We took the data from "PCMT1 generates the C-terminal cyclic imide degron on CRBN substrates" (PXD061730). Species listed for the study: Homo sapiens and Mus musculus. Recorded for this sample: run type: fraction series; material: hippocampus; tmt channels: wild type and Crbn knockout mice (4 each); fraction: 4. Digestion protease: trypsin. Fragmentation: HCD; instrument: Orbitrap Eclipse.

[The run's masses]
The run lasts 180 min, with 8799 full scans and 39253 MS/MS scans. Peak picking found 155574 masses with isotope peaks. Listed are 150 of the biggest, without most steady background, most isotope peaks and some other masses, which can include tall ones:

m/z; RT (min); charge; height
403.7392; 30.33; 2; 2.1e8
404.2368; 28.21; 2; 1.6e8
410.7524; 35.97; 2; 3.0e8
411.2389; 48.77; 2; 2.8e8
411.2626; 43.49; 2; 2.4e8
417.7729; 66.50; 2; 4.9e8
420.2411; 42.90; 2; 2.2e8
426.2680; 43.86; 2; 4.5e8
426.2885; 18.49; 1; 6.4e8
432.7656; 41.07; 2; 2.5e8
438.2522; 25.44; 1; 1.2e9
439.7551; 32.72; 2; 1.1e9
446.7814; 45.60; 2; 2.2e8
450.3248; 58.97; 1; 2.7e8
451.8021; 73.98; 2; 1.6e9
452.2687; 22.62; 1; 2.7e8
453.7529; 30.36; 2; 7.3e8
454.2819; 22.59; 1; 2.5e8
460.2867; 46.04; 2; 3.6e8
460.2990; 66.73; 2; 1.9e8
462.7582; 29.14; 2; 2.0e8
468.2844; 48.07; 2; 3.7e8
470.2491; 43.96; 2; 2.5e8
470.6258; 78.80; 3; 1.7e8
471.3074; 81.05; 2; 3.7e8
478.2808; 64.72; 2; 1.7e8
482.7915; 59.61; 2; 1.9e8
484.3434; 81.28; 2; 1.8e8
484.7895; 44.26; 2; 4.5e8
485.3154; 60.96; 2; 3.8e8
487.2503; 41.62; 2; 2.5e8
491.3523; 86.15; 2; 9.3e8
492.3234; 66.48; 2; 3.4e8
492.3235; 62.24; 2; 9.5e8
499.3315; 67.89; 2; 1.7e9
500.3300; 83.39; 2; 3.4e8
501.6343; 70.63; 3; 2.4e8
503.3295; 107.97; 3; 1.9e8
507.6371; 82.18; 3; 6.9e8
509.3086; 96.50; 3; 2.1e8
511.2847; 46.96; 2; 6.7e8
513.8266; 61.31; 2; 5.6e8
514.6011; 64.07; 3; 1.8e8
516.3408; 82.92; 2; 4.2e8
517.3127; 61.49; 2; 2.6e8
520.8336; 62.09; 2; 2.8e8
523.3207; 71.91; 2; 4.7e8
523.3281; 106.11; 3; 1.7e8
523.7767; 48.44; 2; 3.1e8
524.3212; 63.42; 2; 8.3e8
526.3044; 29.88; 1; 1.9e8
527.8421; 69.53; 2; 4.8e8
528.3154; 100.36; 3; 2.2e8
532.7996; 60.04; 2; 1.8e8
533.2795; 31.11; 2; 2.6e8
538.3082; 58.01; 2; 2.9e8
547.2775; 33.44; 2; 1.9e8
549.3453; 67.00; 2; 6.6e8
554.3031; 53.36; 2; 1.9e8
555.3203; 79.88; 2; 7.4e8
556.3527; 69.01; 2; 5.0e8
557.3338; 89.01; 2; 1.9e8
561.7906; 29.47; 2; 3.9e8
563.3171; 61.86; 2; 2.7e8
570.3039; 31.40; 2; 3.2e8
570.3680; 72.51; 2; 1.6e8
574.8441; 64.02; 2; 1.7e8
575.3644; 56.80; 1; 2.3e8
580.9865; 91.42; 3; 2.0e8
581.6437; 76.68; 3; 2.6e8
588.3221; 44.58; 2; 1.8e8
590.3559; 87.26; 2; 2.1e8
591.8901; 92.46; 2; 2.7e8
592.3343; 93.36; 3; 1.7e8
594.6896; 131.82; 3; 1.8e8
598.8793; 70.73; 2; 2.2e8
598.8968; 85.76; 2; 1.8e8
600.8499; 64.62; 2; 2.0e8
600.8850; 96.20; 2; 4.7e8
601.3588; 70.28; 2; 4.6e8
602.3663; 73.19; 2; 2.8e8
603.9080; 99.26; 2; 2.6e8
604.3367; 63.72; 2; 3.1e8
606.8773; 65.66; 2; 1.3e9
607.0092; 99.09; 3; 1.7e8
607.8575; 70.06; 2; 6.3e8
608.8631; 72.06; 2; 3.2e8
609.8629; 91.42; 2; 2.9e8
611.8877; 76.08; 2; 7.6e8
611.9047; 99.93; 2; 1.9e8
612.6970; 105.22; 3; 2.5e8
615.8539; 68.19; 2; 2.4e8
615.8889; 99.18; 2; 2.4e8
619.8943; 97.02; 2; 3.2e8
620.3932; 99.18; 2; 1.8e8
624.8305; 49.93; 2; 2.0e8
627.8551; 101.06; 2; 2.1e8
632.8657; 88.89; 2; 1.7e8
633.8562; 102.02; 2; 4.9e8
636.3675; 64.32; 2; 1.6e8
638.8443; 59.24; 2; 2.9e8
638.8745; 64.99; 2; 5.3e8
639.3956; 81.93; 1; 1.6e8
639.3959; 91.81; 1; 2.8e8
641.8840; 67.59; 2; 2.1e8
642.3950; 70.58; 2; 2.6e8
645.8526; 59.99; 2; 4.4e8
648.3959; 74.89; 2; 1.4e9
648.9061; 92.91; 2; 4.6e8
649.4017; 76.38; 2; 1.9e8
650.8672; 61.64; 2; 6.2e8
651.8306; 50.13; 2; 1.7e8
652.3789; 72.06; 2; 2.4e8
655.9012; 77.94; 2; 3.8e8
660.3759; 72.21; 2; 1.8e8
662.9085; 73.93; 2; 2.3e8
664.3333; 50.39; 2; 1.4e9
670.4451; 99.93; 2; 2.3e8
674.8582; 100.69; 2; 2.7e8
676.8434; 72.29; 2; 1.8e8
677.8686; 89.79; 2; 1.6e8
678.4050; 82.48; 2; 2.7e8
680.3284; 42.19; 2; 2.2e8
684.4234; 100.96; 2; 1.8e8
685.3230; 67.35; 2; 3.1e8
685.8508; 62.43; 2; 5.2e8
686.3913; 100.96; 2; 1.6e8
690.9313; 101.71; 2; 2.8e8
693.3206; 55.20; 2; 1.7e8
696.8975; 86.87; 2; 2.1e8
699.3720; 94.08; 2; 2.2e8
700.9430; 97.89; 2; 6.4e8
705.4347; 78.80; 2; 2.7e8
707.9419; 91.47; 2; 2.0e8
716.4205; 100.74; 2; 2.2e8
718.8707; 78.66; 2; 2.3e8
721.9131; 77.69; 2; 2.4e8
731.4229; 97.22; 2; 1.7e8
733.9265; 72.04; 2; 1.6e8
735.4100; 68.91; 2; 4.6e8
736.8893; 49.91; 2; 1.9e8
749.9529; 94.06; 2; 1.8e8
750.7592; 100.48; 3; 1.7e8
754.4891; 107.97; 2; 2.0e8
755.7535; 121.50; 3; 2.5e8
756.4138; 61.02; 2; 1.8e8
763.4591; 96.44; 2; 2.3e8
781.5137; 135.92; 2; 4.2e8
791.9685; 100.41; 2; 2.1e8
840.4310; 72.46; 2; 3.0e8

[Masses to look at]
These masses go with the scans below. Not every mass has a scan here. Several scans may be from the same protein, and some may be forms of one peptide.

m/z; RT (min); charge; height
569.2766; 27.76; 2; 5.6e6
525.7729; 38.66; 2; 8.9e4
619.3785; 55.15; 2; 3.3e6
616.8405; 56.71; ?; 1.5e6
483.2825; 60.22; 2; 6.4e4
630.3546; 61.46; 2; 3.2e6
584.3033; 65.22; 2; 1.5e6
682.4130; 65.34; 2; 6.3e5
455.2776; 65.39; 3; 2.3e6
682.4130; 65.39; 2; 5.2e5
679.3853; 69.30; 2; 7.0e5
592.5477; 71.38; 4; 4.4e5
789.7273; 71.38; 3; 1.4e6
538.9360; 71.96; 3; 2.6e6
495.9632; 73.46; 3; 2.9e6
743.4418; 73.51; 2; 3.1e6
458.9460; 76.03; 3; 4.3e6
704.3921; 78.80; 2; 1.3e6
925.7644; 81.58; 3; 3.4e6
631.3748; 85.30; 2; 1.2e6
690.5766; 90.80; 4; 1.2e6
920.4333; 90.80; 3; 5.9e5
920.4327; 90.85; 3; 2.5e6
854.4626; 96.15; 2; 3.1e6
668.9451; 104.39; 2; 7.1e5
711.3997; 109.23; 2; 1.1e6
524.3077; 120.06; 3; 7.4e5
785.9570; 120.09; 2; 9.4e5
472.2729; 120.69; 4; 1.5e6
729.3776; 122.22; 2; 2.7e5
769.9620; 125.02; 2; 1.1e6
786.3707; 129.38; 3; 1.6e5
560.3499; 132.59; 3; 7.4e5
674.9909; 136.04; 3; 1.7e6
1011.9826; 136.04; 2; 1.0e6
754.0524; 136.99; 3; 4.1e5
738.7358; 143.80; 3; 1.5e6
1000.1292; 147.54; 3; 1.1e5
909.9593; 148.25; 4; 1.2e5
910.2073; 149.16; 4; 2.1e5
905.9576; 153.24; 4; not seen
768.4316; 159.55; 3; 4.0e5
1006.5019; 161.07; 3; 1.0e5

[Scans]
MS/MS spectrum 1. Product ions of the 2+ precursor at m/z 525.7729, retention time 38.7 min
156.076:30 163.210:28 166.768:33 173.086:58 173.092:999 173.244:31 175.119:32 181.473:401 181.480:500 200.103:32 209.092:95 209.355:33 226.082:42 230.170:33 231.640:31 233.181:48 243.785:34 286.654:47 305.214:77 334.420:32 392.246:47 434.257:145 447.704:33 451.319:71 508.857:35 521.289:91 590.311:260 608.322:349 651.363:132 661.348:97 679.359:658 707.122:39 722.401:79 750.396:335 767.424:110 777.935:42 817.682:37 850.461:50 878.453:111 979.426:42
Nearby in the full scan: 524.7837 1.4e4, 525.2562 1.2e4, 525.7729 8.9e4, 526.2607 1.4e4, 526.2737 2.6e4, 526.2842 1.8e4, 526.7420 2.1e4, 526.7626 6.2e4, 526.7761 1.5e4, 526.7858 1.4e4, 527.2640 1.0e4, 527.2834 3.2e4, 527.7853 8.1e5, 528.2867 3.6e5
Fragment assignments: 173.092 -> y2 | 434.257 -> b1 | 521.289 -> b2 | 608.322 -> b3 | 679.359 -> b4 | 750.396 -> b5 | 878.453 -> b6 | 590.311 -> b3-H2O | 661.348 -> b4-H2O | 651.363 -> a4 | 722.401 -> a5 | 850.461 -> a6 | 200.103 -> int(AQ) | 305.214 -> cleaved tag
Possible identities: {"[+304.2071]-ESSAAQPG": "99%"}

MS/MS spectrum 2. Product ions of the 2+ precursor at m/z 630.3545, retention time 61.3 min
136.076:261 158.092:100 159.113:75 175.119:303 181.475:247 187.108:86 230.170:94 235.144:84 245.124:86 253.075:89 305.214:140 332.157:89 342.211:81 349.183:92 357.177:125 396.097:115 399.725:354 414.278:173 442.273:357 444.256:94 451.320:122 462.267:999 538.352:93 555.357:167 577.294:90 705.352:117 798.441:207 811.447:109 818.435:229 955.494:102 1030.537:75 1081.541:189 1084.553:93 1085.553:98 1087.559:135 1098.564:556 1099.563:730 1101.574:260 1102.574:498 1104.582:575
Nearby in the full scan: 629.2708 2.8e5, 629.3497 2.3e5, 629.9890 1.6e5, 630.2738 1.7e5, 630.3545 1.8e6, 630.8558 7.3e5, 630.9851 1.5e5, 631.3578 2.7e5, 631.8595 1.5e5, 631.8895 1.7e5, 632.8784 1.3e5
Fragment assignments: 175.119 -> y1 | 349.183 -> y3 | 462.267 -> y4 | 577.294 -> y5 | 705.352 -> y6 | 818.435 -> y7 | 442.273 -> b1 | 555.357 -> b2 | 798.441 -> b4 | 399.725 -> b4++ | 158.092 -> y1-NH3 | 245.124 -> y2-NH3 | 332.157 -> y3-NH3 | 444.256 -> y4-H2O | 414.278 -> a1 | 357.177 -> int(LQD) | 305.214 -> cleaved tag
Possible identities: {"[+304.2071]-HLQDLSSR": "99%"}

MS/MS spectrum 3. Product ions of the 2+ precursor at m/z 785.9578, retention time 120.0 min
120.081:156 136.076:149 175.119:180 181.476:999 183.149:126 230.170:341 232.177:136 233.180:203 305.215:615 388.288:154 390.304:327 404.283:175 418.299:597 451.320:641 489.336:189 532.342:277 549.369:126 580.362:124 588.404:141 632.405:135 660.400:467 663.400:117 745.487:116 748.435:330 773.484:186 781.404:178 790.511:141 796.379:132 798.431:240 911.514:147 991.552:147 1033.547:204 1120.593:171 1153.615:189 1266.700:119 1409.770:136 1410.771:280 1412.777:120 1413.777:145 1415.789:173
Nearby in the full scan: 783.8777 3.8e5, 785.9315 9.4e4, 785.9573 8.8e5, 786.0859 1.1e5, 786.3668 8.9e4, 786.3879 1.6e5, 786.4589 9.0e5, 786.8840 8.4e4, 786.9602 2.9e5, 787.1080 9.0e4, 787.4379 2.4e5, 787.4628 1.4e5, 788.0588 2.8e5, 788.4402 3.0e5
Fragment assignments: 451.320 -> y1 | 580.362 -> y2 | 798.431 -> y3 | 911.514 -> y4 | 1153.615 -> y6 | 418.299 -> b1 | 532.342 -> b2 | 660.400 -> b3 | 773.484 -> b4 | 991.552 -> b5 | 1120.593 -> b6 | 781.404 -> y3-NH3 | 390.304 -> a1 | 632.405 -> a3 | 745.487 -> a4 | 305.215 -> cleaved tag
Possible identities: {"[+304.2071]-LNQLW[+31.9898]EK[+304.2071]": "90%"}

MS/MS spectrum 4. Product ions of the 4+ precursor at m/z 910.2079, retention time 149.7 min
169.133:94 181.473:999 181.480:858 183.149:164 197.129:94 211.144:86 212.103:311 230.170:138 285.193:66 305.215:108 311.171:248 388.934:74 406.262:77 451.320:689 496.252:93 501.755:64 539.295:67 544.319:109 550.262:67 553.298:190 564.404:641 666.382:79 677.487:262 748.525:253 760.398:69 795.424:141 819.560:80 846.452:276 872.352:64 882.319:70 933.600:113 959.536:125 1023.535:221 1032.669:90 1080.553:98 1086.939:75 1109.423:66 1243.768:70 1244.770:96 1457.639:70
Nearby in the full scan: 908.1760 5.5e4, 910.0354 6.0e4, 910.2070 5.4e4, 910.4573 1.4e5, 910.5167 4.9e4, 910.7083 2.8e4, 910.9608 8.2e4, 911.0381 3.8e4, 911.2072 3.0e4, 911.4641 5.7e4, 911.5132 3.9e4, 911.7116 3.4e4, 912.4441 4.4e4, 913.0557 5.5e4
Fragment assignments: 451.320 -> y1 | 564.404 -> y2 | 677.487 -> y3 | 748.525 -> y4 | 819.560 -> y5 | 933.600 -> y6 | 1032.669 -> y7 | 1243.768 -> y9 | 406.262 -> b1 | 553.298 -> b2 | 666.382 -> b3 | 795.424 -> b4 | 1023.535 -> b6 | 1080.553 -> b7 | 1457.639 -> b10 | 846.452 -> b5-CH4SO | 959.536 -> b6-CH4SO | 169.133 -> int(PV-CO) | 183.149 -> int(PL-CO) | 197.129 -> int(PV) | 211.144 -> int(PL) | 212.103 -> int(PN) | 311.171 -> int(PNV) | 496.252 -> int(PNVNA) | 305.215 -> cleaved tag | 1244.770 -> y9 M+1
Possible identities: {"[+304.2071]-TM[+15.9949]LEDLGM[+15.9949]DDEGDDDPVPLPNVNAAILK[+304.2071]": "99%"}

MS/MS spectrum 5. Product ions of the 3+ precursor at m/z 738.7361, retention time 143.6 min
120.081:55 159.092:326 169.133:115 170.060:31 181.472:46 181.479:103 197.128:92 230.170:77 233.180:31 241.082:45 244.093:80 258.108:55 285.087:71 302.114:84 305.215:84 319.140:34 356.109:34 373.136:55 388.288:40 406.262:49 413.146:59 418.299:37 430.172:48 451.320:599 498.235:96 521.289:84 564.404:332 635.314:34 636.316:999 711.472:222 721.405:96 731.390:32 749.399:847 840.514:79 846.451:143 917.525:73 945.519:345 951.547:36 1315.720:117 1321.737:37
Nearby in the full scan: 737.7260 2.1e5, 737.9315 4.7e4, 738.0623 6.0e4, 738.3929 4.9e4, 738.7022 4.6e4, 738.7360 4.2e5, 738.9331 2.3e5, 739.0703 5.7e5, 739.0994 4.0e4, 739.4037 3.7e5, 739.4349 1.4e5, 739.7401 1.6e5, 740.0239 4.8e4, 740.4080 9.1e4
Fragment assignments: 451.320 -> y1 | 564.404 -> y2 | 711.472 -> y3 | 840.514 -> y4 | 406.262 -> b1 | 521.289 -> b2 | 636.316 -> b3 | 749.399 -> b4 | 846.451 -> b5 | 945.519 -> b6 | 951.547 -> y5-NH3 | 731.390 -> b4-H2O | 721.405 -> a4 | 917.525 -> a6 | 169.133 -> int(PV-CO) | 197.128 -> int(PV) | 244.093 -> int(DQ) | 258.108 -> int(QE) | 302.114 -> int(WD) | 373.136 -> int(DQE) | 430.172 -> int(WDQ) | 498.235 -> int(PVWD) | 120.081 -> Imm-F | 159.092 -> Imm-W | 305.215 -> cleaved tag
Possible identities: {"[+304.2071]-TDDIPVWDQEFLK[+304.2071]": "99%"}

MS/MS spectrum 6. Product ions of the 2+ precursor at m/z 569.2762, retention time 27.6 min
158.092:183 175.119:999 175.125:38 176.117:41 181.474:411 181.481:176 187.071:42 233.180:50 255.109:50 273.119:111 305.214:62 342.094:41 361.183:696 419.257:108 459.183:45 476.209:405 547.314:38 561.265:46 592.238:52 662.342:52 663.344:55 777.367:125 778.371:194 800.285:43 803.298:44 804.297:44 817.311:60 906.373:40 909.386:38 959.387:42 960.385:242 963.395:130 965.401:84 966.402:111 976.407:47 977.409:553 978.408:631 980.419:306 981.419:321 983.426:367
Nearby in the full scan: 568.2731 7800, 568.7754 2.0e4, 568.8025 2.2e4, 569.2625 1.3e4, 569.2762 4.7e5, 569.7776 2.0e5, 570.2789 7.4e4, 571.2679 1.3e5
Fragment assignments: 175.119 -> y1 | 361.183 -> y3 | 476.209 -> y4 | 419.257 -> b1 | 547.314 -> b2 | 662.342 -> b3 | 777.367 -> b4 | 158.092 -> y1-NH3 | 273.119 -> y2-NH3 | 459.183 -> y4-NH3 | 305.214 -> cleaved tag
Possible identities: {"[+304.2071]-NQDDADR": "95%"}

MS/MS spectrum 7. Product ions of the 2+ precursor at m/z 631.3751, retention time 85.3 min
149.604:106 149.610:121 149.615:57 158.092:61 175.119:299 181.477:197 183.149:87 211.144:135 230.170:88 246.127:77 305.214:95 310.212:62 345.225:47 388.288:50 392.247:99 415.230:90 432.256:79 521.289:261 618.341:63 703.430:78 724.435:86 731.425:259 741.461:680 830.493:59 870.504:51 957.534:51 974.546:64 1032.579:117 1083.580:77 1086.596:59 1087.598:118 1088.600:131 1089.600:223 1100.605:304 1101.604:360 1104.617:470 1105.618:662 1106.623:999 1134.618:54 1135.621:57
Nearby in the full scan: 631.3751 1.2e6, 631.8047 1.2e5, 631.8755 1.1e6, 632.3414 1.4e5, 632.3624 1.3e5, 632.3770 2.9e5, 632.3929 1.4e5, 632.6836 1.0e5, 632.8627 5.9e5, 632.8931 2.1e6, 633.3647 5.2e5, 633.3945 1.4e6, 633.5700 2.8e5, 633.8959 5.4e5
Fragment assignments: 175.119 -> y1 | 345.225 -> y3 | 432.256 -> y4 | 741.461 -> y7 | 870.504 -> y8 | 392.247 -> b1 | 521.289 -> b2 | 618.341 -> b3 | 731.425 -> b4 | 830.493 -> b5 | 974.546 -> b7 | 158.092 -> y1-NH3 | 415.230 -> y4-NH3 | 724.435 -> y7-NH3 | 703.430 -> a4 | 310.212 -> int(PLV) | 305.214 -> cleaved tag
Possible identities: {"[+304.2071]-SEPLVSGIR": "99%"}

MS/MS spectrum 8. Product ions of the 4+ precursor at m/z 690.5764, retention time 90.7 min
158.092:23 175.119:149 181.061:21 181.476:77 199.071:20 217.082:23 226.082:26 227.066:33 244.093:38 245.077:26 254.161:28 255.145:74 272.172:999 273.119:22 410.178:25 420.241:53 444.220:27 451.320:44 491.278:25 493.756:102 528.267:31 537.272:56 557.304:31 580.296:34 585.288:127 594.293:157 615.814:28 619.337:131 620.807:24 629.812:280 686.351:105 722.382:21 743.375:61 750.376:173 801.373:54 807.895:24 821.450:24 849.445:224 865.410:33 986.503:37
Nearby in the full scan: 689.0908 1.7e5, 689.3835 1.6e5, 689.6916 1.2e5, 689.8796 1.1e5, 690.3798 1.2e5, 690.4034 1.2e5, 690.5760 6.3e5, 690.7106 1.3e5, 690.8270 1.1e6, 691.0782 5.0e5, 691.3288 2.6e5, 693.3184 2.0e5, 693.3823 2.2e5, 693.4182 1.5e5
Fragment assignments: 175.119 -> y1 | 272.172 -> y2 | 444.220 -> y4 | 557.304 -> y5 | 686.351 -> y6 | 801.373 -> y7 | 420.241 -> b1 | 491.278 -> b2 | 619.337 -> b3 | 750.376 -> b4 | 849.445 -> b5 | 986.503 -> b6 | 493.756 -> b6++ | 537.272 -> b7++ | 594.293 -> b8++ | 629.812 -> b9++ | 743.375 -> b11++ | 807.895 -> b12++ | 865.410 -> b13++ | 158.092 -> y1-NH3 | 254.161 -> y2-H2O | 255.145 -> y2-NH3 | 528.267 -> b7-H2O++ | 585.288 -> b8-H2O++ | 620.807 -> b9-H2O++ | 722.382 -> a4 | 821.450 -> a5 | 199.071 -> int(DT-H2O) | 217.082 -> int(DT) | 226.082 -> int(NE-H2O) | 227.066 -> int(ED-H2O) | 244.093 -> int(NE) | 245.077 -> int(ED) | 273.119 -> int(SNA) | 410.178 -> int(HSNA)
Possible identities: {"[+304.2071]-DAQMVHSNALNEDTQDELGDPR": "99%"}

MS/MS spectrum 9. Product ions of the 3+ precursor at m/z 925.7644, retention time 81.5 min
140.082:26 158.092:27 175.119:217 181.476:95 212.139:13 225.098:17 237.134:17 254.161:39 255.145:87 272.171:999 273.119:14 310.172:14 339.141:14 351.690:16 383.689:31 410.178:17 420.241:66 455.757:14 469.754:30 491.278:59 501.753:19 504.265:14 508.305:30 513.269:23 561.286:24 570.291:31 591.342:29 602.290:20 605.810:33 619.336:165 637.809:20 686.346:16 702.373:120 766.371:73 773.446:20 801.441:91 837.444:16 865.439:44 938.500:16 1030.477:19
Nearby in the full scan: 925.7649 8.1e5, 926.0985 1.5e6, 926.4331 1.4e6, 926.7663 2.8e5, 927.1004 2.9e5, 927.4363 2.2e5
Against scan 8, this peptide measures about 15.99 Da heavier. Shared peaks include that scan's b1, b2, b3, y1, y2 and y6. Moved by the same mass, divided by the ion's charge: scan 8's b4 to 766.371, b5 to 865.439, b6++ to 501.753, b8++ to 602.290, b9++ to 637.809.
Fragment assignments: 175.119 -> y1 | 272.171 -> y2 | 686.346 -> y6 | 1030.477 -> y9 | 420.241 -> b1 | 491.278 -> b2 | 619.336 -> b3 | 766.371 -> b4 | 865.439 -> b5 | 501.753 -> b6++ | 602.290 -> b8++ | 637.809 -> b9++ | 158.092 -> y1-NH3 | 254.161 -> y2-H2O | 255.145 -> y2-NH3 | 702.373 -> b4-CH4SO | 801.441 -> b5-CH4SO | 938.500 -> b6-CH4SO | 591.342 -> a3 | 837.444 -> a5 | 225.098 -> int(HS) | 237.134 -> int(VH) | 273.119 -> int(SNA) | 339.141 -> int(HSN) | 410.178 -> int(HSNA)
Possible identities: {"[+304.2071]-DAQM[+15.9949]VHSNALNEDTQDELGDPR": "99%"}

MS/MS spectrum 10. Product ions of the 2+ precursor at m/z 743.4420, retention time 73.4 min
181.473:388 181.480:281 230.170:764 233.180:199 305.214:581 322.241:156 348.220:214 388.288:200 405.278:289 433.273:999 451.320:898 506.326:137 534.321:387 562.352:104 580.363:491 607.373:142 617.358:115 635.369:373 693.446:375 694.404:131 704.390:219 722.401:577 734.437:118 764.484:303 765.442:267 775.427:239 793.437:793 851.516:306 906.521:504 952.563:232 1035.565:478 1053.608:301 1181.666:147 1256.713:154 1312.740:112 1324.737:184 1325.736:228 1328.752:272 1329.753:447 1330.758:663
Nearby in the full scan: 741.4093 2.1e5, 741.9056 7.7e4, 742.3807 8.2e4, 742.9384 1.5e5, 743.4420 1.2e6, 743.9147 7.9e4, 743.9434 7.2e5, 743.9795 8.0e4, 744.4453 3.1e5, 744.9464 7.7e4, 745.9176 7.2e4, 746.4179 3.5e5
Fragment assignments: 451.320 -> y1 | 580.363 -> y2 | 693.446 -> y3 | 764.484 -> y4 | 851.516 -> y5 | 952.563 -> y6 | 1053.608 -> y7 | 433.273 -> b1 | 534.321 -> b2 | 635.369 -> b3 | 722.401 -> b4 | 793.437 -> b5 | 906.521 -> b6 | 1035.565 -> b7 | 562.352 -> y2-H2O | 617.358 -> b3-H2O | 704.390 -> b4-H2O | 775.427 -> b5-H2O | 405.278 -> a1 | 506.326 -> a2 | 607.373 -> a3 | 694.404 -> a4 | 765.442 -> a5 | 734.437 -> p-H2O++ | 305.214 -> cleaved tag
Possible identities: {"[+304.2071]-QTTSALEK[+304.2071]": "99%"}

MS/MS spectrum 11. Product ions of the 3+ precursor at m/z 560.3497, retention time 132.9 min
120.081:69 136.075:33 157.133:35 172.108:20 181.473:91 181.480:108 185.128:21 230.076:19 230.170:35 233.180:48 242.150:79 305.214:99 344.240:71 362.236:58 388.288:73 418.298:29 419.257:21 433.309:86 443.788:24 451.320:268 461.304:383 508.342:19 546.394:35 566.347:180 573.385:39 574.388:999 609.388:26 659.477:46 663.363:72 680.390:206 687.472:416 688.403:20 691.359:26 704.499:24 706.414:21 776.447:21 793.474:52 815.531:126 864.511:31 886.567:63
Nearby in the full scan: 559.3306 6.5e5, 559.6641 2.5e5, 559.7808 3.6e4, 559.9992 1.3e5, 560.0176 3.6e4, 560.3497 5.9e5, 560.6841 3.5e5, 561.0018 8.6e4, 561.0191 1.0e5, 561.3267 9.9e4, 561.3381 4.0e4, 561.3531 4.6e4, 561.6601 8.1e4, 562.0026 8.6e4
Fragment assignments: 451.320 -> y1 | 566.347 -> y2 | 680.390 -> y3 | 793.474 -> y4 | 864.511 -> y5 | 362.236 -> b1 | 461.304 -> b2 | 574.388 -> b3 | 687.472 -> b4 | 815.531 -> b5 | 886.567 -> b6 | 663.363 -> y3-NH3 | 776.447 -> y4-NH3 | 433.309 -> a2 | 546.394 -> a3 | 659.477 -> a4 | 157.133 -> int(AL-CO) | 185.128 -> int(AL) | 230.076 -> int(ND) | 242.150 -> int(LQ) | 305.214 -> cleaved tag
Possible identities: {"[+304.2071]-GVLLQALNDK[+304.2071]": "99%"}

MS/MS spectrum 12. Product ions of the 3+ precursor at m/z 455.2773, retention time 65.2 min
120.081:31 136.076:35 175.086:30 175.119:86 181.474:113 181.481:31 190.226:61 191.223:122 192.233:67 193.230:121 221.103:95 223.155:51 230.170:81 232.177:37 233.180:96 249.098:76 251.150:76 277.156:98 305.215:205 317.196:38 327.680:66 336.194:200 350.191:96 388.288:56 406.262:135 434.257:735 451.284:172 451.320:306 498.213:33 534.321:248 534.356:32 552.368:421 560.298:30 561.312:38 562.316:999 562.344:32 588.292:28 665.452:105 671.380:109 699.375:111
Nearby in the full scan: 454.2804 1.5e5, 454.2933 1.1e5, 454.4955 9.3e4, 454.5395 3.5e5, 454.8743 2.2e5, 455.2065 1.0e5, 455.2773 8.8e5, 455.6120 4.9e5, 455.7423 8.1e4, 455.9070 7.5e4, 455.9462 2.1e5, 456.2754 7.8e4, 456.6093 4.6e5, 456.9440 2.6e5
Fragment assignments: 451.320 -> y1 | 552.368 -> y2 | 665.452 -> y3 | 562.316 -> b3 | 699.375 -> b4 | 350.191 -> b4++ | 534.356 -> y2-H2O | 534.321 -> a3 | 671.380 -> a4 | 223.155 -> int(HL-CO) | 251.150 -> int(HL) | 305.215 -> cleaved tag
Possible identities: {"[+304.2071]-GEAHLTK[+304.2071]": "90%"}

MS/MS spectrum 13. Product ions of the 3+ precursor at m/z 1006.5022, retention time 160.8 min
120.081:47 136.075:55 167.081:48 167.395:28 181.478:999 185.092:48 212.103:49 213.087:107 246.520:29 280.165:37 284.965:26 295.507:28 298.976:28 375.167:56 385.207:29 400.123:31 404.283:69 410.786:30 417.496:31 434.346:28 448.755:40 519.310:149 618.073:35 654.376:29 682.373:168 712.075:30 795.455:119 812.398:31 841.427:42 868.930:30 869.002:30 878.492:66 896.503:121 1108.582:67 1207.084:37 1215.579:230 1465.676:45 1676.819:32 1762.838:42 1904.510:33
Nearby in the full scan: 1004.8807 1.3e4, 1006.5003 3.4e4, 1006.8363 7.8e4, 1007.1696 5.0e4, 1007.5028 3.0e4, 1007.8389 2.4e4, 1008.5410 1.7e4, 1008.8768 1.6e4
Fragment assignments: 841.427 -> y7 | 1215.579 -> y10 | 1465.676 -> y12 | 1762.838 -> y15 | 404.283 -> b1 | 519.310 -> b2 | 682.373 -> b3 | 795.455 -> b4 | 896.503 -> b5 | 1108.582 -> b7 | 878.492 -> b5-H2O | 654.376 -> a3 | 375.167 -> int(YPN) | 385.207 -> int(PSLS) | 120.081 -> Imm-F | 136.075 -> Imm-Y
Possible identities: {"[+304.2071]-VDYLTPDFPSLSYPNYYTLMTGR": "90%"}

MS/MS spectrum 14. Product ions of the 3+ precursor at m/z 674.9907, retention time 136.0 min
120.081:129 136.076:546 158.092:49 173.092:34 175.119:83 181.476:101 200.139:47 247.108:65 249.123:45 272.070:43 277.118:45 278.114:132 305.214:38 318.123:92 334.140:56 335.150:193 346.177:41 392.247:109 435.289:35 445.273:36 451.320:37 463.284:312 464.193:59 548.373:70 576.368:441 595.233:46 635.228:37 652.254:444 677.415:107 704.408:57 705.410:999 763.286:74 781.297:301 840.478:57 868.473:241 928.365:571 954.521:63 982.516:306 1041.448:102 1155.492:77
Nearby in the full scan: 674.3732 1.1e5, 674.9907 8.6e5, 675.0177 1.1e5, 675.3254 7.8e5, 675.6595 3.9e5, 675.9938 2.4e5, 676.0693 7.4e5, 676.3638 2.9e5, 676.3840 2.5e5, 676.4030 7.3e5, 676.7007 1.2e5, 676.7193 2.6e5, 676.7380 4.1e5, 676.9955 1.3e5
Fragment assignments: 175.119 -> y1 | 335.150 -> y2 | 464.193 -> y3 | 595.233 -> y4 | 652.254 -> y5 | 781.297 -> y6 | 928.365 -> y7 | 1041.448 -> y8 | 1155.492 -> y9 | 392.247 -> b1 | 463.284 -> b2 | 576.368 -> b3 | 705.410 -> b4 | 868.473 -> b5 | 982.516 -> b6 | 158.092 -> y1-NH3 | 318.123 -> y2-NH3 | 635.228 -> y5-NH3 | 763.286 -> y6-H2O | 445.273 -> b2-H2O | 435.289 -> a2 | 548.373 -> a3 | 677.415 -> a4 | 840.478 -> a5 | 954.521 -> a6 | 249.123 -> int(FE-CO) | 277.118 -> int(FE) | 278.114 -> int(YN) | 334.140 -> int(FEG) | 120.081 -> Imm-F | 136.076 -> Imm-Y | 305.214 -> cleaved tag
Possible identities: {"[+304.2071]-SALEYNIFEGMEC[+57.0215]R": "99%"}

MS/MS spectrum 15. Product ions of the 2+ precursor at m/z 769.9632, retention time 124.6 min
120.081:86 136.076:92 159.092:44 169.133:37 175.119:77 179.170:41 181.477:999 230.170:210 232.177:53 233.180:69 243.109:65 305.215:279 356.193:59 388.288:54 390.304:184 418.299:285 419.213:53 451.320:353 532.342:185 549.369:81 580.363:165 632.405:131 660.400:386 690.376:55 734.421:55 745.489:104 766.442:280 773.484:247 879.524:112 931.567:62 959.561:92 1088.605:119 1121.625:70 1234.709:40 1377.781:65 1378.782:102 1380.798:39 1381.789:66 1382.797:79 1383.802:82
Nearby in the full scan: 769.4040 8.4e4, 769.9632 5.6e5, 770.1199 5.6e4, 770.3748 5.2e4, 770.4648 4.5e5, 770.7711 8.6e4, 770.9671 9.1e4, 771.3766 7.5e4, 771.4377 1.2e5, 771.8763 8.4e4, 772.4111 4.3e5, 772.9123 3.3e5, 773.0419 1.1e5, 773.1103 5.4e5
Compared with scan 3, this peptide measures about 31.99 Da lighter. The peaks in common include that scan's b1, b2, b3, b4, y1 and y2. Moved by the same mass: scan 3's b5 to 959.561, b6 to 1088.605, y3 to 766.442, y4 to 879.524, y6 to 1121.625.
Fragment assignments: 451.320 -> y1 | 580.363 -> y2 | 766.442 -> y3 | 879.524 -> y4 | 1121.625 -> y6 | 418.299 -> b1 | 532.342 -> b2 | 660.400 -> b3 | 773.484 -> b4 | 959.561 -> b5 | 1088.605 -> b6 | 390.304 -> a1 | 632.405 -> a3 | 745.489 -> a4 | 931.567 -> a5 | 243.109 -> int(NQ) | 356.193 -> int(NQL) | 159.092 -> Imm-W | 305.215 -> cleaved tag
Possible identities: {"[+304.2071]-LNQLWEK[+304.2071]": "99%"}

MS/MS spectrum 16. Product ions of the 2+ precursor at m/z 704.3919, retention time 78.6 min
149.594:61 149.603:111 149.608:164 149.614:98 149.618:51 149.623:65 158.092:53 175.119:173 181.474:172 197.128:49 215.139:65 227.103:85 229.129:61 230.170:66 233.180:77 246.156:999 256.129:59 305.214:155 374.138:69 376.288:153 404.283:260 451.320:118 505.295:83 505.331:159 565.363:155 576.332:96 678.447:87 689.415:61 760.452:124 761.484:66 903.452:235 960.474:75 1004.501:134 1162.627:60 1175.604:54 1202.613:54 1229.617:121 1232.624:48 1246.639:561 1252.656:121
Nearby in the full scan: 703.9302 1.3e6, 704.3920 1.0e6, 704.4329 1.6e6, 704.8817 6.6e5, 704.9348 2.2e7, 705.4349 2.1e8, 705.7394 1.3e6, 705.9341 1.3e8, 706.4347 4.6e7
Fragment assignments: 175.119 -> y1 | 246.156 -> y2 | 903.452 -> y9 | 1004.501 -> y10 | 404.283 -> b1 | 505.331 -> b2 | 689.415 -> b4 | 760.452 -> b5 | 1162.627 -> b9 | 158.092 -> y1-NH3 | 229.129 -> y2-NH3 | 376.288 -> a1 | 256.129 -> int(PSA) | 305.214 -> cleaved tag
Possible identities: {"[+304.2071]-VTPSALSSDAR": "99%"}

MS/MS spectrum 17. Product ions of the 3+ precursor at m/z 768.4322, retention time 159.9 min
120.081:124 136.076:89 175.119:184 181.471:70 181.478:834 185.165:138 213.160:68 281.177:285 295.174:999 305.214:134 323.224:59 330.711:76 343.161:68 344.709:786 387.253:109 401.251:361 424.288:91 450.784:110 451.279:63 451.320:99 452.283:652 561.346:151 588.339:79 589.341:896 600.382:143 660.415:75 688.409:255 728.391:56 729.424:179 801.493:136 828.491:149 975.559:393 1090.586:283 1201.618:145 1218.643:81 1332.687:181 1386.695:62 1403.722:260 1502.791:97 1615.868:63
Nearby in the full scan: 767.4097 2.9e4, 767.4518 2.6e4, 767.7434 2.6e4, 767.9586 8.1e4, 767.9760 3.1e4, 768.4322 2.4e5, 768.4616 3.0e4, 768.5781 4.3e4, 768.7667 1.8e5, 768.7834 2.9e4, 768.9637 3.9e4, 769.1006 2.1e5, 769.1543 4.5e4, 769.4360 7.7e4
Fragment assignments: 175.119 -> y1 | 600.382 -> y5 | 729.424 -> y6 | 828.491 -> y7 | 975.559 -> y8 | 1090.586 -> y9 | 1218.643 -> y10 | 1332.687 -> y11 | 1403.722 -> y12 | 1502.791 -> y13 | 1615.868 -> y14 | 452.283 -> b1 | 589.341 -> b2 | 295.174 -> b2++ | 688.409 -> b3 | 344.709 -> b3++ | 801.493 -> b4 | 401.251 -> b4++ | 450.784 -> b5++ | 1201.618 -> y10-NH3 | 1386.695 -> y12-NH3 | 424.288 -> a1 | 561.346 -> a2 | 660.415 -> a3 | 185.165 -> int(VL-CO) | 213.160 -> int(VL) | 343.161 -> int(VEN) | 120.081 -> Imm-F | 305.214 -> cleaved tag
Possible identities: {"[+304.2071]-FHVLVANQDFVENVLVR": "99%"}

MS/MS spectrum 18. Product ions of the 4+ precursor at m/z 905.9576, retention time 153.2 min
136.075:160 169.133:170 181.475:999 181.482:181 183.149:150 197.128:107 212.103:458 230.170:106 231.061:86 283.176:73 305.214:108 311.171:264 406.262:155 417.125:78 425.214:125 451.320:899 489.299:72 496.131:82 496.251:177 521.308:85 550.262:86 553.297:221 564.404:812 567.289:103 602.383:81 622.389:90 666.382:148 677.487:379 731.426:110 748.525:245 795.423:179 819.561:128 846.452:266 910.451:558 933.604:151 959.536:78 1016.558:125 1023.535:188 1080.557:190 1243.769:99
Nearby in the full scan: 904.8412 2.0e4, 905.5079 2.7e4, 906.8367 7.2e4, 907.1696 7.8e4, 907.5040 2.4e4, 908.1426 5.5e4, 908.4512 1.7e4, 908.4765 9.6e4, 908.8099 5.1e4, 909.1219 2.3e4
Fragment assignments: 451.320 -> y1 | 564.404 -> y2 | 677.487 -> y3 | 748.525 -> y4 | 819.561 -> y5 | 933.604 -> y6 | 1243.769 -> y9 | 622.389 -> y9++ | 406.262 -> b1 | 553.297 -> b2 | 666.382 -> b3 | 795.423 -> b4 | 910.451 -> b5 | 1023.535 -> b6 | 1080.557 -> b7 | 489.299 -> b2-CH4SO | 602.383 -> b3-CH4SO | 731.426 -> b4-CH4SO | 846.452 -> b5-CH4SO | 959.536 -> b6-CH4SO | 1016.558 -> b7-CH4SO | 169.133 -> int(PV-CO) | 197.128 -> int(PV) | 212.103 -> int(PN) | 231.061 -> int(DD) | 311.171 -> int(PNV) | 417.125 -> int(EGDD) | 425.214 -> int(PNVN) | 496.251 -> int(PNVNA) | 521.308 -> int(PLPNV) | 567.289 -> int(PNVNAA) | 305.214 -> cleaved tag
Possible identities: {"[+304.2071]-TM[+15.9949]LEDLGMDNEGDDDPVPLPNVNAAILK[+304.2071]": "90%"}

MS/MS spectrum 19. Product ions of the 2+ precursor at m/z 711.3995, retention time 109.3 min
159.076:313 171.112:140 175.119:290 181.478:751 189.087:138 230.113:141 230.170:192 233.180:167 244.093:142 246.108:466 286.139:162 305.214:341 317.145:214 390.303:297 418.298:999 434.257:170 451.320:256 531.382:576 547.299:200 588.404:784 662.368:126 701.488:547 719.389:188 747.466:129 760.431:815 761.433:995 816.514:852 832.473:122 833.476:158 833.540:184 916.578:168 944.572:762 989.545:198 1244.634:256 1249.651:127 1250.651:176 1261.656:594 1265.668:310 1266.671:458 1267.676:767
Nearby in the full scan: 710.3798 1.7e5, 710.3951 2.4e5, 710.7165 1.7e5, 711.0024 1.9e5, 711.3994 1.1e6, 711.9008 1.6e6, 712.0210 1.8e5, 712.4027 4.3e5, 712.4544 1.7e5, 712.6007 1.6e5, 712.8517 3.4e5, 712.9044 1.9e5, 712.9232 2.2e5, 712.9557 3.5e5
Fragment assignments: 175.119 -> y1 | 760.431 -> y7 | 434.257 -> b1 | 662.368 -> b3 | 719.389 -> b4 | 832.473 -> b5 | 305.214 -> cleaved tag
Possible identities: {"[+304.2071]-ELDGLLSNTR": "90%"}

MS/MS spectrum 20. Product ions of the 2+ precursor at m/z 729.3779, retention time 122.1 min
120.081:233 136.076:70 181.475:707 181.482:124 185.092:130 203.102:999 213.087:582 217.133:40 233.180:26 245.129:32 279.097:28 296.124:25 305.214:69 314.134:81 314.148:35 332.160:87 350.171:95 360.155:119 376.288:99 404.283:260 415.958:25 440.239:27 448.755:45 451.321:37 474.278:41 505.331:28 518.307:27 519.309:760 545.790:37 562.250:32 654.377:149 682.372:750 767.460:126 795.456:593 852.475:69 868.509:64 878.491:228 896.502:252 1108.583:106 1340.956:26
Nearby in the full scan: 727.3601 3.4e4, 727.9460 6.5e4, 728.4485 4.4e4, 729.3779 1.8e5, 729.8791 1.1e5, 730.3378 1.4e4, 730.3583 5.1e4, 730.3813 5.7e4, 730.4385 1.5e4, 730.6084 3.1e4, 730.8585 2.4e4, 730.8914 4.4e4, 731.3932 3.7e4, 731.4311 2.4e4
Relative to scan 13, the neutral mass is about 1559.74 Da lighter. Shared peaks include that scan's b1, b2, b3, b4, b5 and b7.
Fragment assignments: 203.102 -> y2 | 350.171 -> y3 | 562.250 -> y5 | 404.283 -> b1 | 519.309 -> b2 | 682.372 -> b3 | 795.456 -> b4 | 896.502 -> b5 | 1108.583 -> b7 | 185.092 -> y2-H2O | 332.160 -> y3-H2O | 878.491 -> b5-H2O | 376.288 -> a1 | 654.377 -> a3 | 767.460 -> a4 | 868.509 -> a5 | 213.087 -> int(PD) | 217.133 -> int(FP-CO) | 245.129 -> int(FP) | 279.097 -> int(DY) | 296.124 -> int(TPD-H2O) | 314.134 -> int(TPD) | 360.155 -> int(PDF) | 120.081 -> Imm-F | 136.076 -> Imm-Y | 305.214 -> cleaved tag
Possible identities: {"[+304.2071]-VDYLTPDFPS": "99%"}

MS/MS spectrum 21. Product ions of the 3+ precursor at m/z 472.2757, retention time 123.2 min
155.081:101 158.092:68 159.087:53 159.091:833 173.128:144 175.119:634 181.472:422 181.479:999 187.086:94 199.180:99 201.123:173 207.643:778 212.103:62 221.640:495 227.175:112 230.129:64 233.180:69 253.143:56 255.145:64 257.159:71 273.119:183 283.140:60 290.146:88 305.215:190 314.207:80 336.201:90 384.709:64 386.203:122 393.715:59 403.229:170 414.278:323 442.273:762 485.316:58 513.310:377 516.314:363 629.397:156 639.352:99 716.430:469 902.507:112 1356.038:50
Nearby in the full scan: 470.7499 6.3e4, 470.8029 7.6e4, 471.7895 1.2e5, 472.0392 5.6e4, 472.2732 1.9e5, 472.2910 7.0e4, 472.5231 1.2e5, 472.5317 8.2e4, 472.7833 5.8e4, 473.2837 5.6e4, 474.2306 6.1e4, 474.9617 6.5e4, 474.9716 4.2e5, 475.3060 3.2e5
Fragment assignments: 175.119 -> y1 | 290.146 -> y2 | 403.229 -> y3 | 516.314 -> y4 | 629.397 -> y5 | 716.430 -> y6 | 902.507 -> y7 | 442.273 -> b1 | 221.640 -> b1++ | 513.310 -> b2 | 257.159 -> b2++ | 393.715 -> b4++ | 158.092 -> y1-NH3 | 273.119 -> y2-NH3 | 386.203 -> y3-NH3 | 384.709 -> b4-H2O++ | 414.278 -> a1 | 485.316 -> a2 | 173.128 -> int(SI-CO) | 199.180 -> int(IL-CO) | 201.123 -> int(SI) | 227.175 -> int(IL) | 314.207 -> int(SIL) | 159.091 -> Imm-W | 305.215 -> cleaved tag
Possible identities: {"[+304.2071]-HAWSILLDR": "99%"}

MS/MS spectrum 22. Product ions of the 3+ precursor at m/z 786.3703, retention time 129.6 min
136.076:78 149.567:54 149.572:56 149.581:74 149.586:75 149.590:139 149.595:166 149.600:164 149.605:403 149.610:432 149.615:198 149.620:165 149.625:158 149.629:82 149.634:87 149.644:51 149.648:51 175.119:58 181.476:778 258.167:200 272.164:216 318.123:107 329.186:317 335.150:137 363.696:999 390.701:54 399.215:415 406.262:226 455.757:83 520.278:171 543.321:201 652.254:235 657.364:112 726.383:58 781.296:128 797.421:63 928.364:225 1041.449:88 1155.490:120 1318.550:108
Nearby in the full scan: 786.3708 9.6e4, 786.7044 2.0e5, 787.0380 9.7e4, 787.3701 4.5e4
Relative to scan 14, the neutral mass is about 334.14 Da heavier. Recurring here: scan 14's y1, y2, y5, y6, y7, y8 and y9. Shifted by that mass: that scan's b1 to 726.383 (b4 here), b2 to 797.421 (b5 here).
Fragment assignments: 175.119 -> y1 | 335.150 -> y2 | 652.254 -> y5 | 781.296 -> y6 | 928.364 -> y7 | 1041.449 -> y8 | 1155.490 -> y9 | 1318.550 -> y10 | 406.262 -> b1 | 543.321 -> b2 | 272.164 -> b2++ | 657.364 -> b3 | 329.186 -> b3++ | 726.383 -> b4 | 363.696 -> b4++ | 797.421 -> b5 | 399.215 -> b5++ | 455.757 -> b6++ | 520.278 -> b7++ | 318.123 -> y2-NH3 | 390.701 -> b5-NH3++ | 136.076 -> Imm-Y
Possible identities: {"[+304.2071]-THNS[-18.0106]ALEYNIFEGMEC[+57.0215]R": "90%"}

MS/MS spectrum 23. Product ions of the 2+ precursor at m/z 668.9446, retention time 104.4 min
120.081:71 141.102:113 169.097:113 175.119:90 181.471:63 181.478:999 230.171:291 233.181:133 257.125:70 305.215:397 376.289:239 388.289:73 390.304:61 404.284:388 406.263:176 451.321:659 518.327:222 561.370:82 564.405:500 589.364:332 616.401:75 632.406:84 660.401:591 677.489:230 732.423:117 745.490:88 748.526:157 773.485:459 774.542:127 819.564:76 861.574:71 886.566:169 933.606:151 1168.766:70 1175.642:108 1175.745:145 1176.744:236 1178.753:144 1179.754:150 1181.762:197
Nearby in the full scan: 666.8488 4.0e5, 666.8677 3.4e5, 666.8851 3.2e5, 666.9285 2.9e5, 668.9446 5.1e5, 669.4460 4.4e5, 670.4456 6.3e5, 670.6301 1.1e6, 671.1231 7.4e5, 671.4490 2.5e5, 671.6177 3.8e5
Against scan 18, the neutral mass is about 2283.93 Da lighter. Recurring here: that scan's y1, y2, y3, y4, y5 and y6.
Fragment assignments: 451.321 -> y1 | 564.405 -> y2 | 677.489 -> y3 | 748.526 -> y4 | 819.564 -> y5 | 933.606 -> y6 | 404.284 -> b1 | 518.327 -> b2 | 589.364 -> b3 | 660.401 -> b4 | 773.485 -> b5 | 886.566 -> b6 | 376.289 -> a1 | 561.370 -> a3 | 632.406 -> a4 | 745.490 -> a5 | 257.125 -> int(NAA) | 305.215 -> cleaved tag
Possible identities: {"[+304.2071]-VNAAILK[+304.2071]": "99%"}

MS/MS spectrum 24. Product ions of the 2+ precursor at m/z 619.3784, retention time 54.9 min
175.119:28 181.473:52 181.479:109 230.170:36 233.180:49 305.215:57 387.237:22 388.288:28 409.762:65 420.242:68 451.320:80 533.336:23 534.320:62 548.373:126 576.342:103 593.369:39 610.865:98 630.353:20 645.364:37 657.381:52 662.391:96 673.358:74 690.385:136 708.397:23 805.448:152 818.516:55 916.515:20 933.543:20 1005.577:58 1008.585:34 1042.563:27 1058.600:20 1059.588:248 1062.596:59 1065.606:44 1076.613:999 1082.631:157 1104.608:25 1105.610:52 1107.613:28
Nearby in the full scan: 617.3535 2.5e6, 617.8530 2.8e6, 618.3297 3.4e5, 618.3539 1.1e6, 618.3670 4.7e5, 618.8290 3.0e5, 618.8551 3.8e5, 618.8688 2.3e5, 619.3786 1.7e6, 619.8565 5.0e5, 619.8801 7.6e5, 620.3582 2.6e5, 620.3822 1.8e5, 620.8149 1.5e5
Fragment assignments: -
Possible identities: unidentified

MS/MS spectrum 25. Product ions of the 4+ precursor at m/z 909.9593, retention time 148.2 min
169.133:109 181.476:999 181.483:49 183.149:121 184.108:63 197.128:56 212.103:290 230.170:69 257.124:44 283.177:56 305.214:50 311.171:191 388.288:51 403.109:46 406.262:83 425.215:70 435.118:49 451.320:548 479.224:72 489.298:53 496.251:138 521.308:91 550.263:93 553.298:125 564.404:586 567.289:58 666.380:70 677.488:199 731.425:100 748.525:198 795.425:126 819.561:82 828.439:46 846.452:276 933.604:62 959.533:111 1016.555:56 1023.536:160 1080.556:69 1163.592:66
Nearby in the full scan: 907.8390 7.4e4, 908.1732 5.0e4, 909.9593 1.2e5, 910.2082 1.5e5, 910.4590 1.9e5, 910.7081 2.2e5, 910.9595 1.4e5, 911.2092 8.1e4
Against scan 18, this peptide measures about 16.01 Da heavier. Recurring here: scan 18's b6, b7, y1, y2, y3, y4, y5 and y6.
Fragment assignments: 451.320 -> y1 | 564.404 -> y2 | 677.488 -> y3 | 748.525 -> y4 | 819.561 -> y5 | 933.604 -> y6 | 406.262 -> b1 | 553.298 -> b2 | 666.380 -> b3 | 795.425 -> b4 | 1023.536 -> b6 | 1080.556 -> b7 | 489.298 -> b2-CH4SO | 731.425 -> b4-CH4SO | 846.452 -> b5-CH4SO | 959.533 -> b6-CH4SO | 1016.555 -> b7-CH4SO | 1163.592 -> b8-CH4SO | 257.124 -> int(NAA) | 311.171 -> int(PNV) | 403.109 -> int(GDDD) | 425.215 -> int(PNVN) | 496.251 -> int(PNVNA) | 521.308 -> int(PLPNV) | 567.289 -> int(PNVNAA) | 305.214 -> cleaved tag
Possible identities: {"[+304.2071]-TM[+15.9949]LEDLGM[+15.9949]DNEGDDDPVPLPNVNAAILK[+304.2071]": "90%"}

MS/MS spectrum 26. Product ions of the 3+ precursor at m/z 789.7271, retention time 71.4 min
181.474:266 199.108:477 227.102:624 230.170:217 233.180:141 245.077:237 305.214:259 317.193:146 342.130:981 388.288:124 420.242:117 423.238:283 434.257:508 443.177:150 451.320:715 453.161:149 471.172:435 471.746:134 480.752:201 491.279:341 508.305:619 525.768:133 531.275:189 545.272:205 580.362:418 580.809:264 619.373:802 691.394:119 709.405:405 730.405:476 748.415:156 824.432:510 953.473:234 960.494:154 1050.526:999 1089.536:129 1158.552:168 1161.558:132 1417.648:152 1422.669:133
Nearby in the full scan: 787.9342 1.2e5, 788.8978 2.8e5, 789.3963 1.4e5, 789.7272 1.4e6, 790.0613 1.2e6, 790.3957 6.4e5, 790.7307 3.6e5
Fragment assignments: 451.320 -> y1 | 580.362 -> y2 | 709.405 -> y3 | 824.432 -> y4 | 953.473 -> y5 | 1050.526 -> y6 | 525.768 -> y6++ | 619.373 -> b3 | 423.238 -> b5++ | 960.494 -> b6 | 480.752 -> b6++ | 1089.536 -> b7 | 545.272 -> b7++ | 691.394 -> y3-H2O | 1161.558 -> y7-H2O | 471.746 -> b6-H2O++ | 199.108 -> int(PE-CO) | 227.102 -> int(PE) | 245.077 -> int(ED) | 342.130 -> int(PED) | 471.172 -> int(PEDE) | 305.214 -> cleaved tag
Possible identities: {"EGK[+304.2071]PEDEVEPEDEEK[+304.2071]": "95%"}

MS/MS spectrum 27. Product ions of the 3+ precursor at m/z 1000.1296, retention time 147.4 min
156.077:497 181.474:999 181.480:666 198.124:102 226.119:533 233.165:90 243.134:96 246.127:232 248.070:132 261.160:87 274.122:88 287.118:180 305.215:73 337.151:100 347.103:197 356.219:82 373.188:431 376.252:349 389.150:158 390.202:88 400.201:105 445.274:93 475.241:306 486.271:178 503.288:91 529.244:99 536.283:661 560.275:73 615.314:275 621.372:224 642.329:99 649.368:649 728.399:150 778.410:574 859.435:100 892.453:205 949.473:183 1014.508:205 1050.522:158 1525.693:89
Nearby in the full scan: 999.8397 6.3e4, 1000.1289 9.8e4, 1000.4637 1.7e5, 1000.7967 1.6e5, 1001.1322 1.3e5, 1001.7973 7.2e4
Fragment assignments: 156.077 -> y1 | 287.118 -> y2 | 400.201 -> y3 | 529.244 -> y4 | 642.329 -> y5 | 1014.508 -> y8 | 376.252 -> b1 | 536.283 -> b2 | 649.368 -> b3 | 778.410 -> b4 | 892.453 -> b5 | 949.473 -> b6 | 1050.522 -> b7 | 1525.693 -> b11 | 621.372 -> a3 | 198.124 -> int(PQ-CO) | 226.119 -> int(PQ) | 233.165 -> int(FL-CO) | 243.134 -> int(IE) | 246.127 -> int(C[+57.0215]I-CO) | 248.070 -> int(SC[+57.0215]) | 261.160 -> int(FL) | 274.122 -> int(C[+57.0215]I) | 347.103 -> int(C[+57.0215]GE) | 356.219 -> int(LEL) | 373.188 -> int(PQF) | 389.150 -> int(C[+57.0215]ID) | 390.202 -> int(FLE) | 486.271 -> int(PQFL) | 503.288 -> int(FLEL) | 615.314 -> int(PQFLE) | 728.399 -> int(PQFLEL) | 305.215 -> cleaved tag
Possible identities: {"[+304.2071]-AC[+57.0215]IENGTSC[+57.0215]IDIC[+57.0215]GEPQFLELMH": "99%"}

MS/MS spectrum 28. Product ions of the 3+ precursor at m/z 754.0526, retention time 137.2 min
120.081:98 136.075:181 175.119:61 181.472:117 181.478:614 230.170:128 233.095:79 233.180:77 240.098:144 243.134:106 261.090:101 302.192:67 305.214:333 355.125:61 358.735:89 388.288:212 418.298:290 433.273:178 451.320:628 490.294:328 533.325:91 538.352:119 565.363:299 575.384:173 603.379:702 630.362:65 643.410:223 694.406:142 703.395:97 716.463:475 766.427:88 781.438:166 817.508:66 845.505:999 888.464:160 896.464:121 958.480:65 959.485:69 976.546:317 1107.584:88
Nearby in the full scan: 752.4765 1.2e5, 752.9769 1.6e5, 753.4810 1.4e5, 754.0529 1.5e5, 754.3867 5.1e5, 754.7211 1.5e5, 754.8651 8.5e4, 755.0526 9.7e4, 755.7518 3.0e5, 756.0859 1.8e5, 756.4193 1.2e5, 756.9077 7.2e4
Fragment assignments: 451.320 -> y1 | 565.363 -> y2 | 694.406 -> y3 | 781.438 -> y4 | 896.464 -> y5 | 433.273 -> b1 | 490.294 -> b2 | 603.379 -> b3 | 716.463 -> b4 | 845.505 -> b5 | 976.546 -> b6 | 1107.584 -> b7 | 575.384 -> a3 | 817.508 -> a5 | 233.095 -> int(EM-CO) | 243.134 -> int(LE) | 261.090 -> int(EM) | 305.214 -> cleaved tag
Possible identities: {"[+304.2071]-QGLLEMMEQDSENK[+304.2071]": "99%"}

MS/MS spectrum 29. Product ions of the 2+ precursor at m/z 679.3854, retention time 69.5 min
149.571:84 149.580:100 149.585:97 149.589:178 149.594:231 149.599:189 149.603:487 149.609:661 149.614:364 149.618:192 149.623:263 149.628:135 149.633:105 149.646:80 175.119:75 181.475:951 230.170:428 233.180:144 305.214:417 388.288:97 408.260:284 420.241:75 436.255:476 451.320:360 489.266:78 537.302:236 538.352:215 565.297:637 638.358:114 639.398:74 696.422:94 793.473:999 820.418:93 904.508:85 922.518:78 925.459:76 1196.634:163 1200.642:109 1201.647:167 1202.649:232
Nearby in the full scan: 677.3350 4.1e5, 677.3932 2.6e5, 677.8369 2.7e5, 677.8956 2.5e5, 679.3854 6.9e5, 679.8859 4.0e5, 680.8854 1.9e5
Fragment assignments: 451.320 -> y1 | 538.352 -> y2 | 639.398 -> y3 | 696.422 -> y4 | 793.473 -> y5 | 922.518 -> y6 | 436.255 -> b1 | 565.297 -> b2 | 820.418 -> b5 | 904.508 -> y6-H2O | 408.260 -> a1 | 537.302 -> a2 | 305.214 -> cleaved tag
Possible identities: {"[+304.2071]-MEPGTSK[+304.2071]": "99%"}

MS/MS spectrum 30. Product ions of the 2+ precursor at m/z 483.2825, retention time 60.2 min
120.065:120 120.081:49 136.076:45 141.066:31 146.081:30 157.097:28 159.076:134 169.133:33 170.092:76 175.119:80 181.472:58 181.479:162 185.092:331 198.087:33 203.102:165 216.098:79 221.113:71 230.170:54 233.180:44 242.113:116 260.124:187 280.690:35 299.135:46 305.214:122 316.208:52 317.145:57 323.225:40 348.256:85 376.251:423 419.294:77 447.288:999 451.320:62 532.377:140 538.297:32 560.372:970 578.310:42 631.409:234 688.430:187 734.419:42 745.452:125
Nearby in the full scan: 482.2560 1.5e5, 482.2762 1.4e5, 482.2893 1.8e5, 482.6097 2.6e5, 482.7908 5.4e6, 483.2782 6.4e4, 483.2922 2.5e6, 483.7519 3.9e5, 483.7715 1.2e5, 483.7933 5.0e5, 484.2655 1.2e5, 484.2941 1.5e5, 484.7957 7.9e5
Fragment assignments: 120.065 -> y1 | 221.113 -> y2 | 376.251 -> b1 | 447.288 -> b2 | 560.372 -> b3 | 631.409 -> b4 | 688.430 -> b5 | 745.452 -> b6 | 203.102 -> y2-H2O | 260.124 -> y3-H2O | 317.145 -> y4-H2O | 348.256 -> a1 | 419.294 -> a2 | 532.377 -> a3 | 141.066 -> int(GT-H2O) | 159.076 -> int(GT) | 198.087 -> int(GGT-H2O) | 216.098 -> int(GGT) | 305.214 -> cleaved tag
Possible identities: {"[+304.2071]-AALAGGTT": "99%"}

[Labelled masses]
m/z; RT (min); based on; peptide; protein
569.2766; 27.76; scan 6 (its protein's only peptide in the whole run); [+304.2071]-NQDDADR; Dnajc8 (rests on one peptide)
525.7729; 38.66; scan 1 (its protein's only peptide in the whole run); [+304.2071]-ESSAAQPG; Shoc2 (rests on one peptide)
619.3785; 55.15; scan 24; unknown; -
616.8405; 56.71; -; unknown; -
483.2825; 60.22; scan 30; [+304.2071]-AALAGGTT; Dpysl2 (or a close relative)
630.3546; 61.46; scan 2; [+304.2071]-HLQDLSSR; Lrpap1
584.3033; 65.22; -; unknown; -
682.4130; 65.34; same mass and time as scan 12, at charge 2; [+304.2071]-GEAHLTK[+304.2071]; Pcdh10
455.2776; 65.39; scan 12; [+304.2071]-GEAHLTK[+304.2071]; Pcdh10
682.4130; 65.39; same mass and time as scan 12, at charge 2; [+304.2071]-GEAHLTK[+304.2071]; Pcdh10
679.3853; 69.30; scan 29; [+304.2071]-MEPGTSK[+304.2071]; Nav1
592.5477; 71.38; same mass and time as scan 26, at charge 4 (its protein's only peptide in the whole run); EGK[+304.2071]PEDEVEPEDEEK[+304.2071]; Tceal3 (rests on one peptide)
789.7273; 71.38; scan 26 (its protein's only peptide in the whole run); EGK[+304.2071]PEDEVEPEDEEK[+304.2071]; Tceal3 (rests on one peptide)
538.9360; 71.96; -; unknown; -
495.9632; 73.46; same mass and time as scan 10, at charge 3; [+304.2071]-QTTSALEK[+304.2071]; Phactr3
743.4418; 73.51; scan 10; [+304.2071]-QTTSALEK[+304.2071]; Phactr3
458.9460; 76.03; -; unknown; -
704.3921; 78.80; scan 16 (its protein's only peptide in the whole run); [+304.2071]-VTPSALSSDAR; Arid2 (rests on one peptide)
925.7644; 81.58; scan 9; [+304.2071]-DAQM[+15.9949]VHSNALNEDTQDELGDPR; Lrpap1
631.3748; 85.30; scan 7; [+304.2071]-SEPLVSGIR; Phactr3
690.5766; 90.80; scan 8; [+304.2071]-DAQMVHSNALNEDTQDELGDPR; Lrpap1
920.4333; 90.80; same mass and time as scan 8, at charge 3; [+304.2071]-DAQMVHSNALNEDTQDELGDPR; Lrpap1
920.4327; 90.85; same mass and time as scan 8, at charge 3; [+304.2071]-DAQMVHSNALNEDTQDELGDPR; Lrpap1
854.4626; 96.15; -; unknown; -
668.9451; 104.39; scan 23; [+304.2071]-VNAAILK[+304.2071]; Skp1
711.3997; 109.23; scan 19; [+304.2071]-ELDGLLSNTR; Pcdh10
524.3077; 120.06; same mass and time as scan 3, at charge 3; [+304.2071]-LNQLW[+31.9898]EK[+304.2071]; Lrpap1
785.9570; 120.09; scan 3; [+304.2071]-LNQLW[+31.9898]EK[+304.2071]; Lrpap1
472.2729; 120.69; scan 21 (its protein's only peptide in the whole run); [+304.2071]-HAWSILLDR; Dpp8 (rests on one peptide)
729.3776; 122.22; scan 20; [+304.2071]-VDYLTPDFPS; Enpp6
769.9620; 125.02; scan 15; [+304.2071]-LNQLWEK[+304.2071]; Lrpap1
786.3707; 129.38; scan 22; [+304.2071]-THNS[-18.0106]ALEYNIFEGMEC[+57.0215]R; Dpysl2
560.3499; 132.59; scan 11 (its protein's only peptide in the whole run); [+304.2071]-GVLLQALNDK[+304.2071]; Kif1b (rests on one peptide)
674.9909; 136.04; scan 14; [+304.2071]-SALEYNIFEGMEC[+57.0215]R; Dpysl2
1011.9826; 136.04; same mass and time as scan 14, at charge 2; [+304.2071]-SALEYNIFEGMEC[+57.0215]R; Dpysl2
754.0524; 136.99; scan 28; [+304.2071]-QGLLEMMEQDSENK[+304.2071]; Phactr3
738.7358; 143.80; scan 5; [+304.2071]-TDDIPVWDQEFLK[+304.2071]; Skp1
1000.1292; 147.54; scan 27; [+304.2071]-AC[+57.0215]IENGTSC[+57.0215]IDIC[+57.0215]GEPQFLELMH; Sccpdh
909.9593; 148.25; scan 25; [+304.2071]-TM[+15.9949]LEDLGM[+15.9949]DNEGDDDPVPLPNVNAAILK[+304.2071]; a variant or close relative of Skp1
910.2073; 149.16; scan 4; [+304.2071]-TM[+15.9949]LEDLGM[+15.9949]DDEGDDDPVPLPNVNAAILK[+304.2071]; Skp1
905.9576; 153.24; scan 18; [+304.2071]-TM[+15.9949]LEDLGMDNEGDDDPVPLPNVNAAILK[+304.2071]; a variant or close relative of Skp1
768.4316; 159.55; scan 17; [+304.2071]-FHVLVANQDFVENVLVR; Tom1
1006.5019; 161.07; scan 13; [+304.2071]-VDYLTPDFPSLSYPNYYTLMTGR; Enpp6

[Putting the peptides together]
- Scans 2, 3, 8, 9 and 15: 3 peptides of Alpha-2-macroglobulin receptor-associated protein (Lrpap1, P55302). These scans cover residues 62-68, 132-153 and 344-351 of its 360 residues.
- Scans 4, 5, 18, 23 and 25: 4 peptides of S-phase kinase-associated protein 1 (Skp1, Q9WTX5) or of its close relatives.
- Scans 7, 10 and 28: 3 peptides of Phosphatase and actin regulator 3 (Phactr3, Q8BYK5). These scans cover residues 49-57, 89-96 and 110-123 of its 558 residues.
- Scans 12 and 19: 2 peptides of Protocadherin 10 (Pcdh10, E9PXQ7). These scans cover residues 1017-1026 and 1043-1049 of its 1057 residues.
- Scans 13 and 20: 2 peptides of Glycerophosphocholine cholinephosphodiesterase ENPP6 (Enpp6, Q8BGN3). These scans cover residues 60-82 of its 440 residues.
- Scans 14, 22 and 30: 3 peptides of Dihydropyrimidinase-related protein 2 (Dpysl2, O08553). These scans cover residues 95-102 and 424-440 of its 572 residues. 1 of the peptides could also come from a close relative.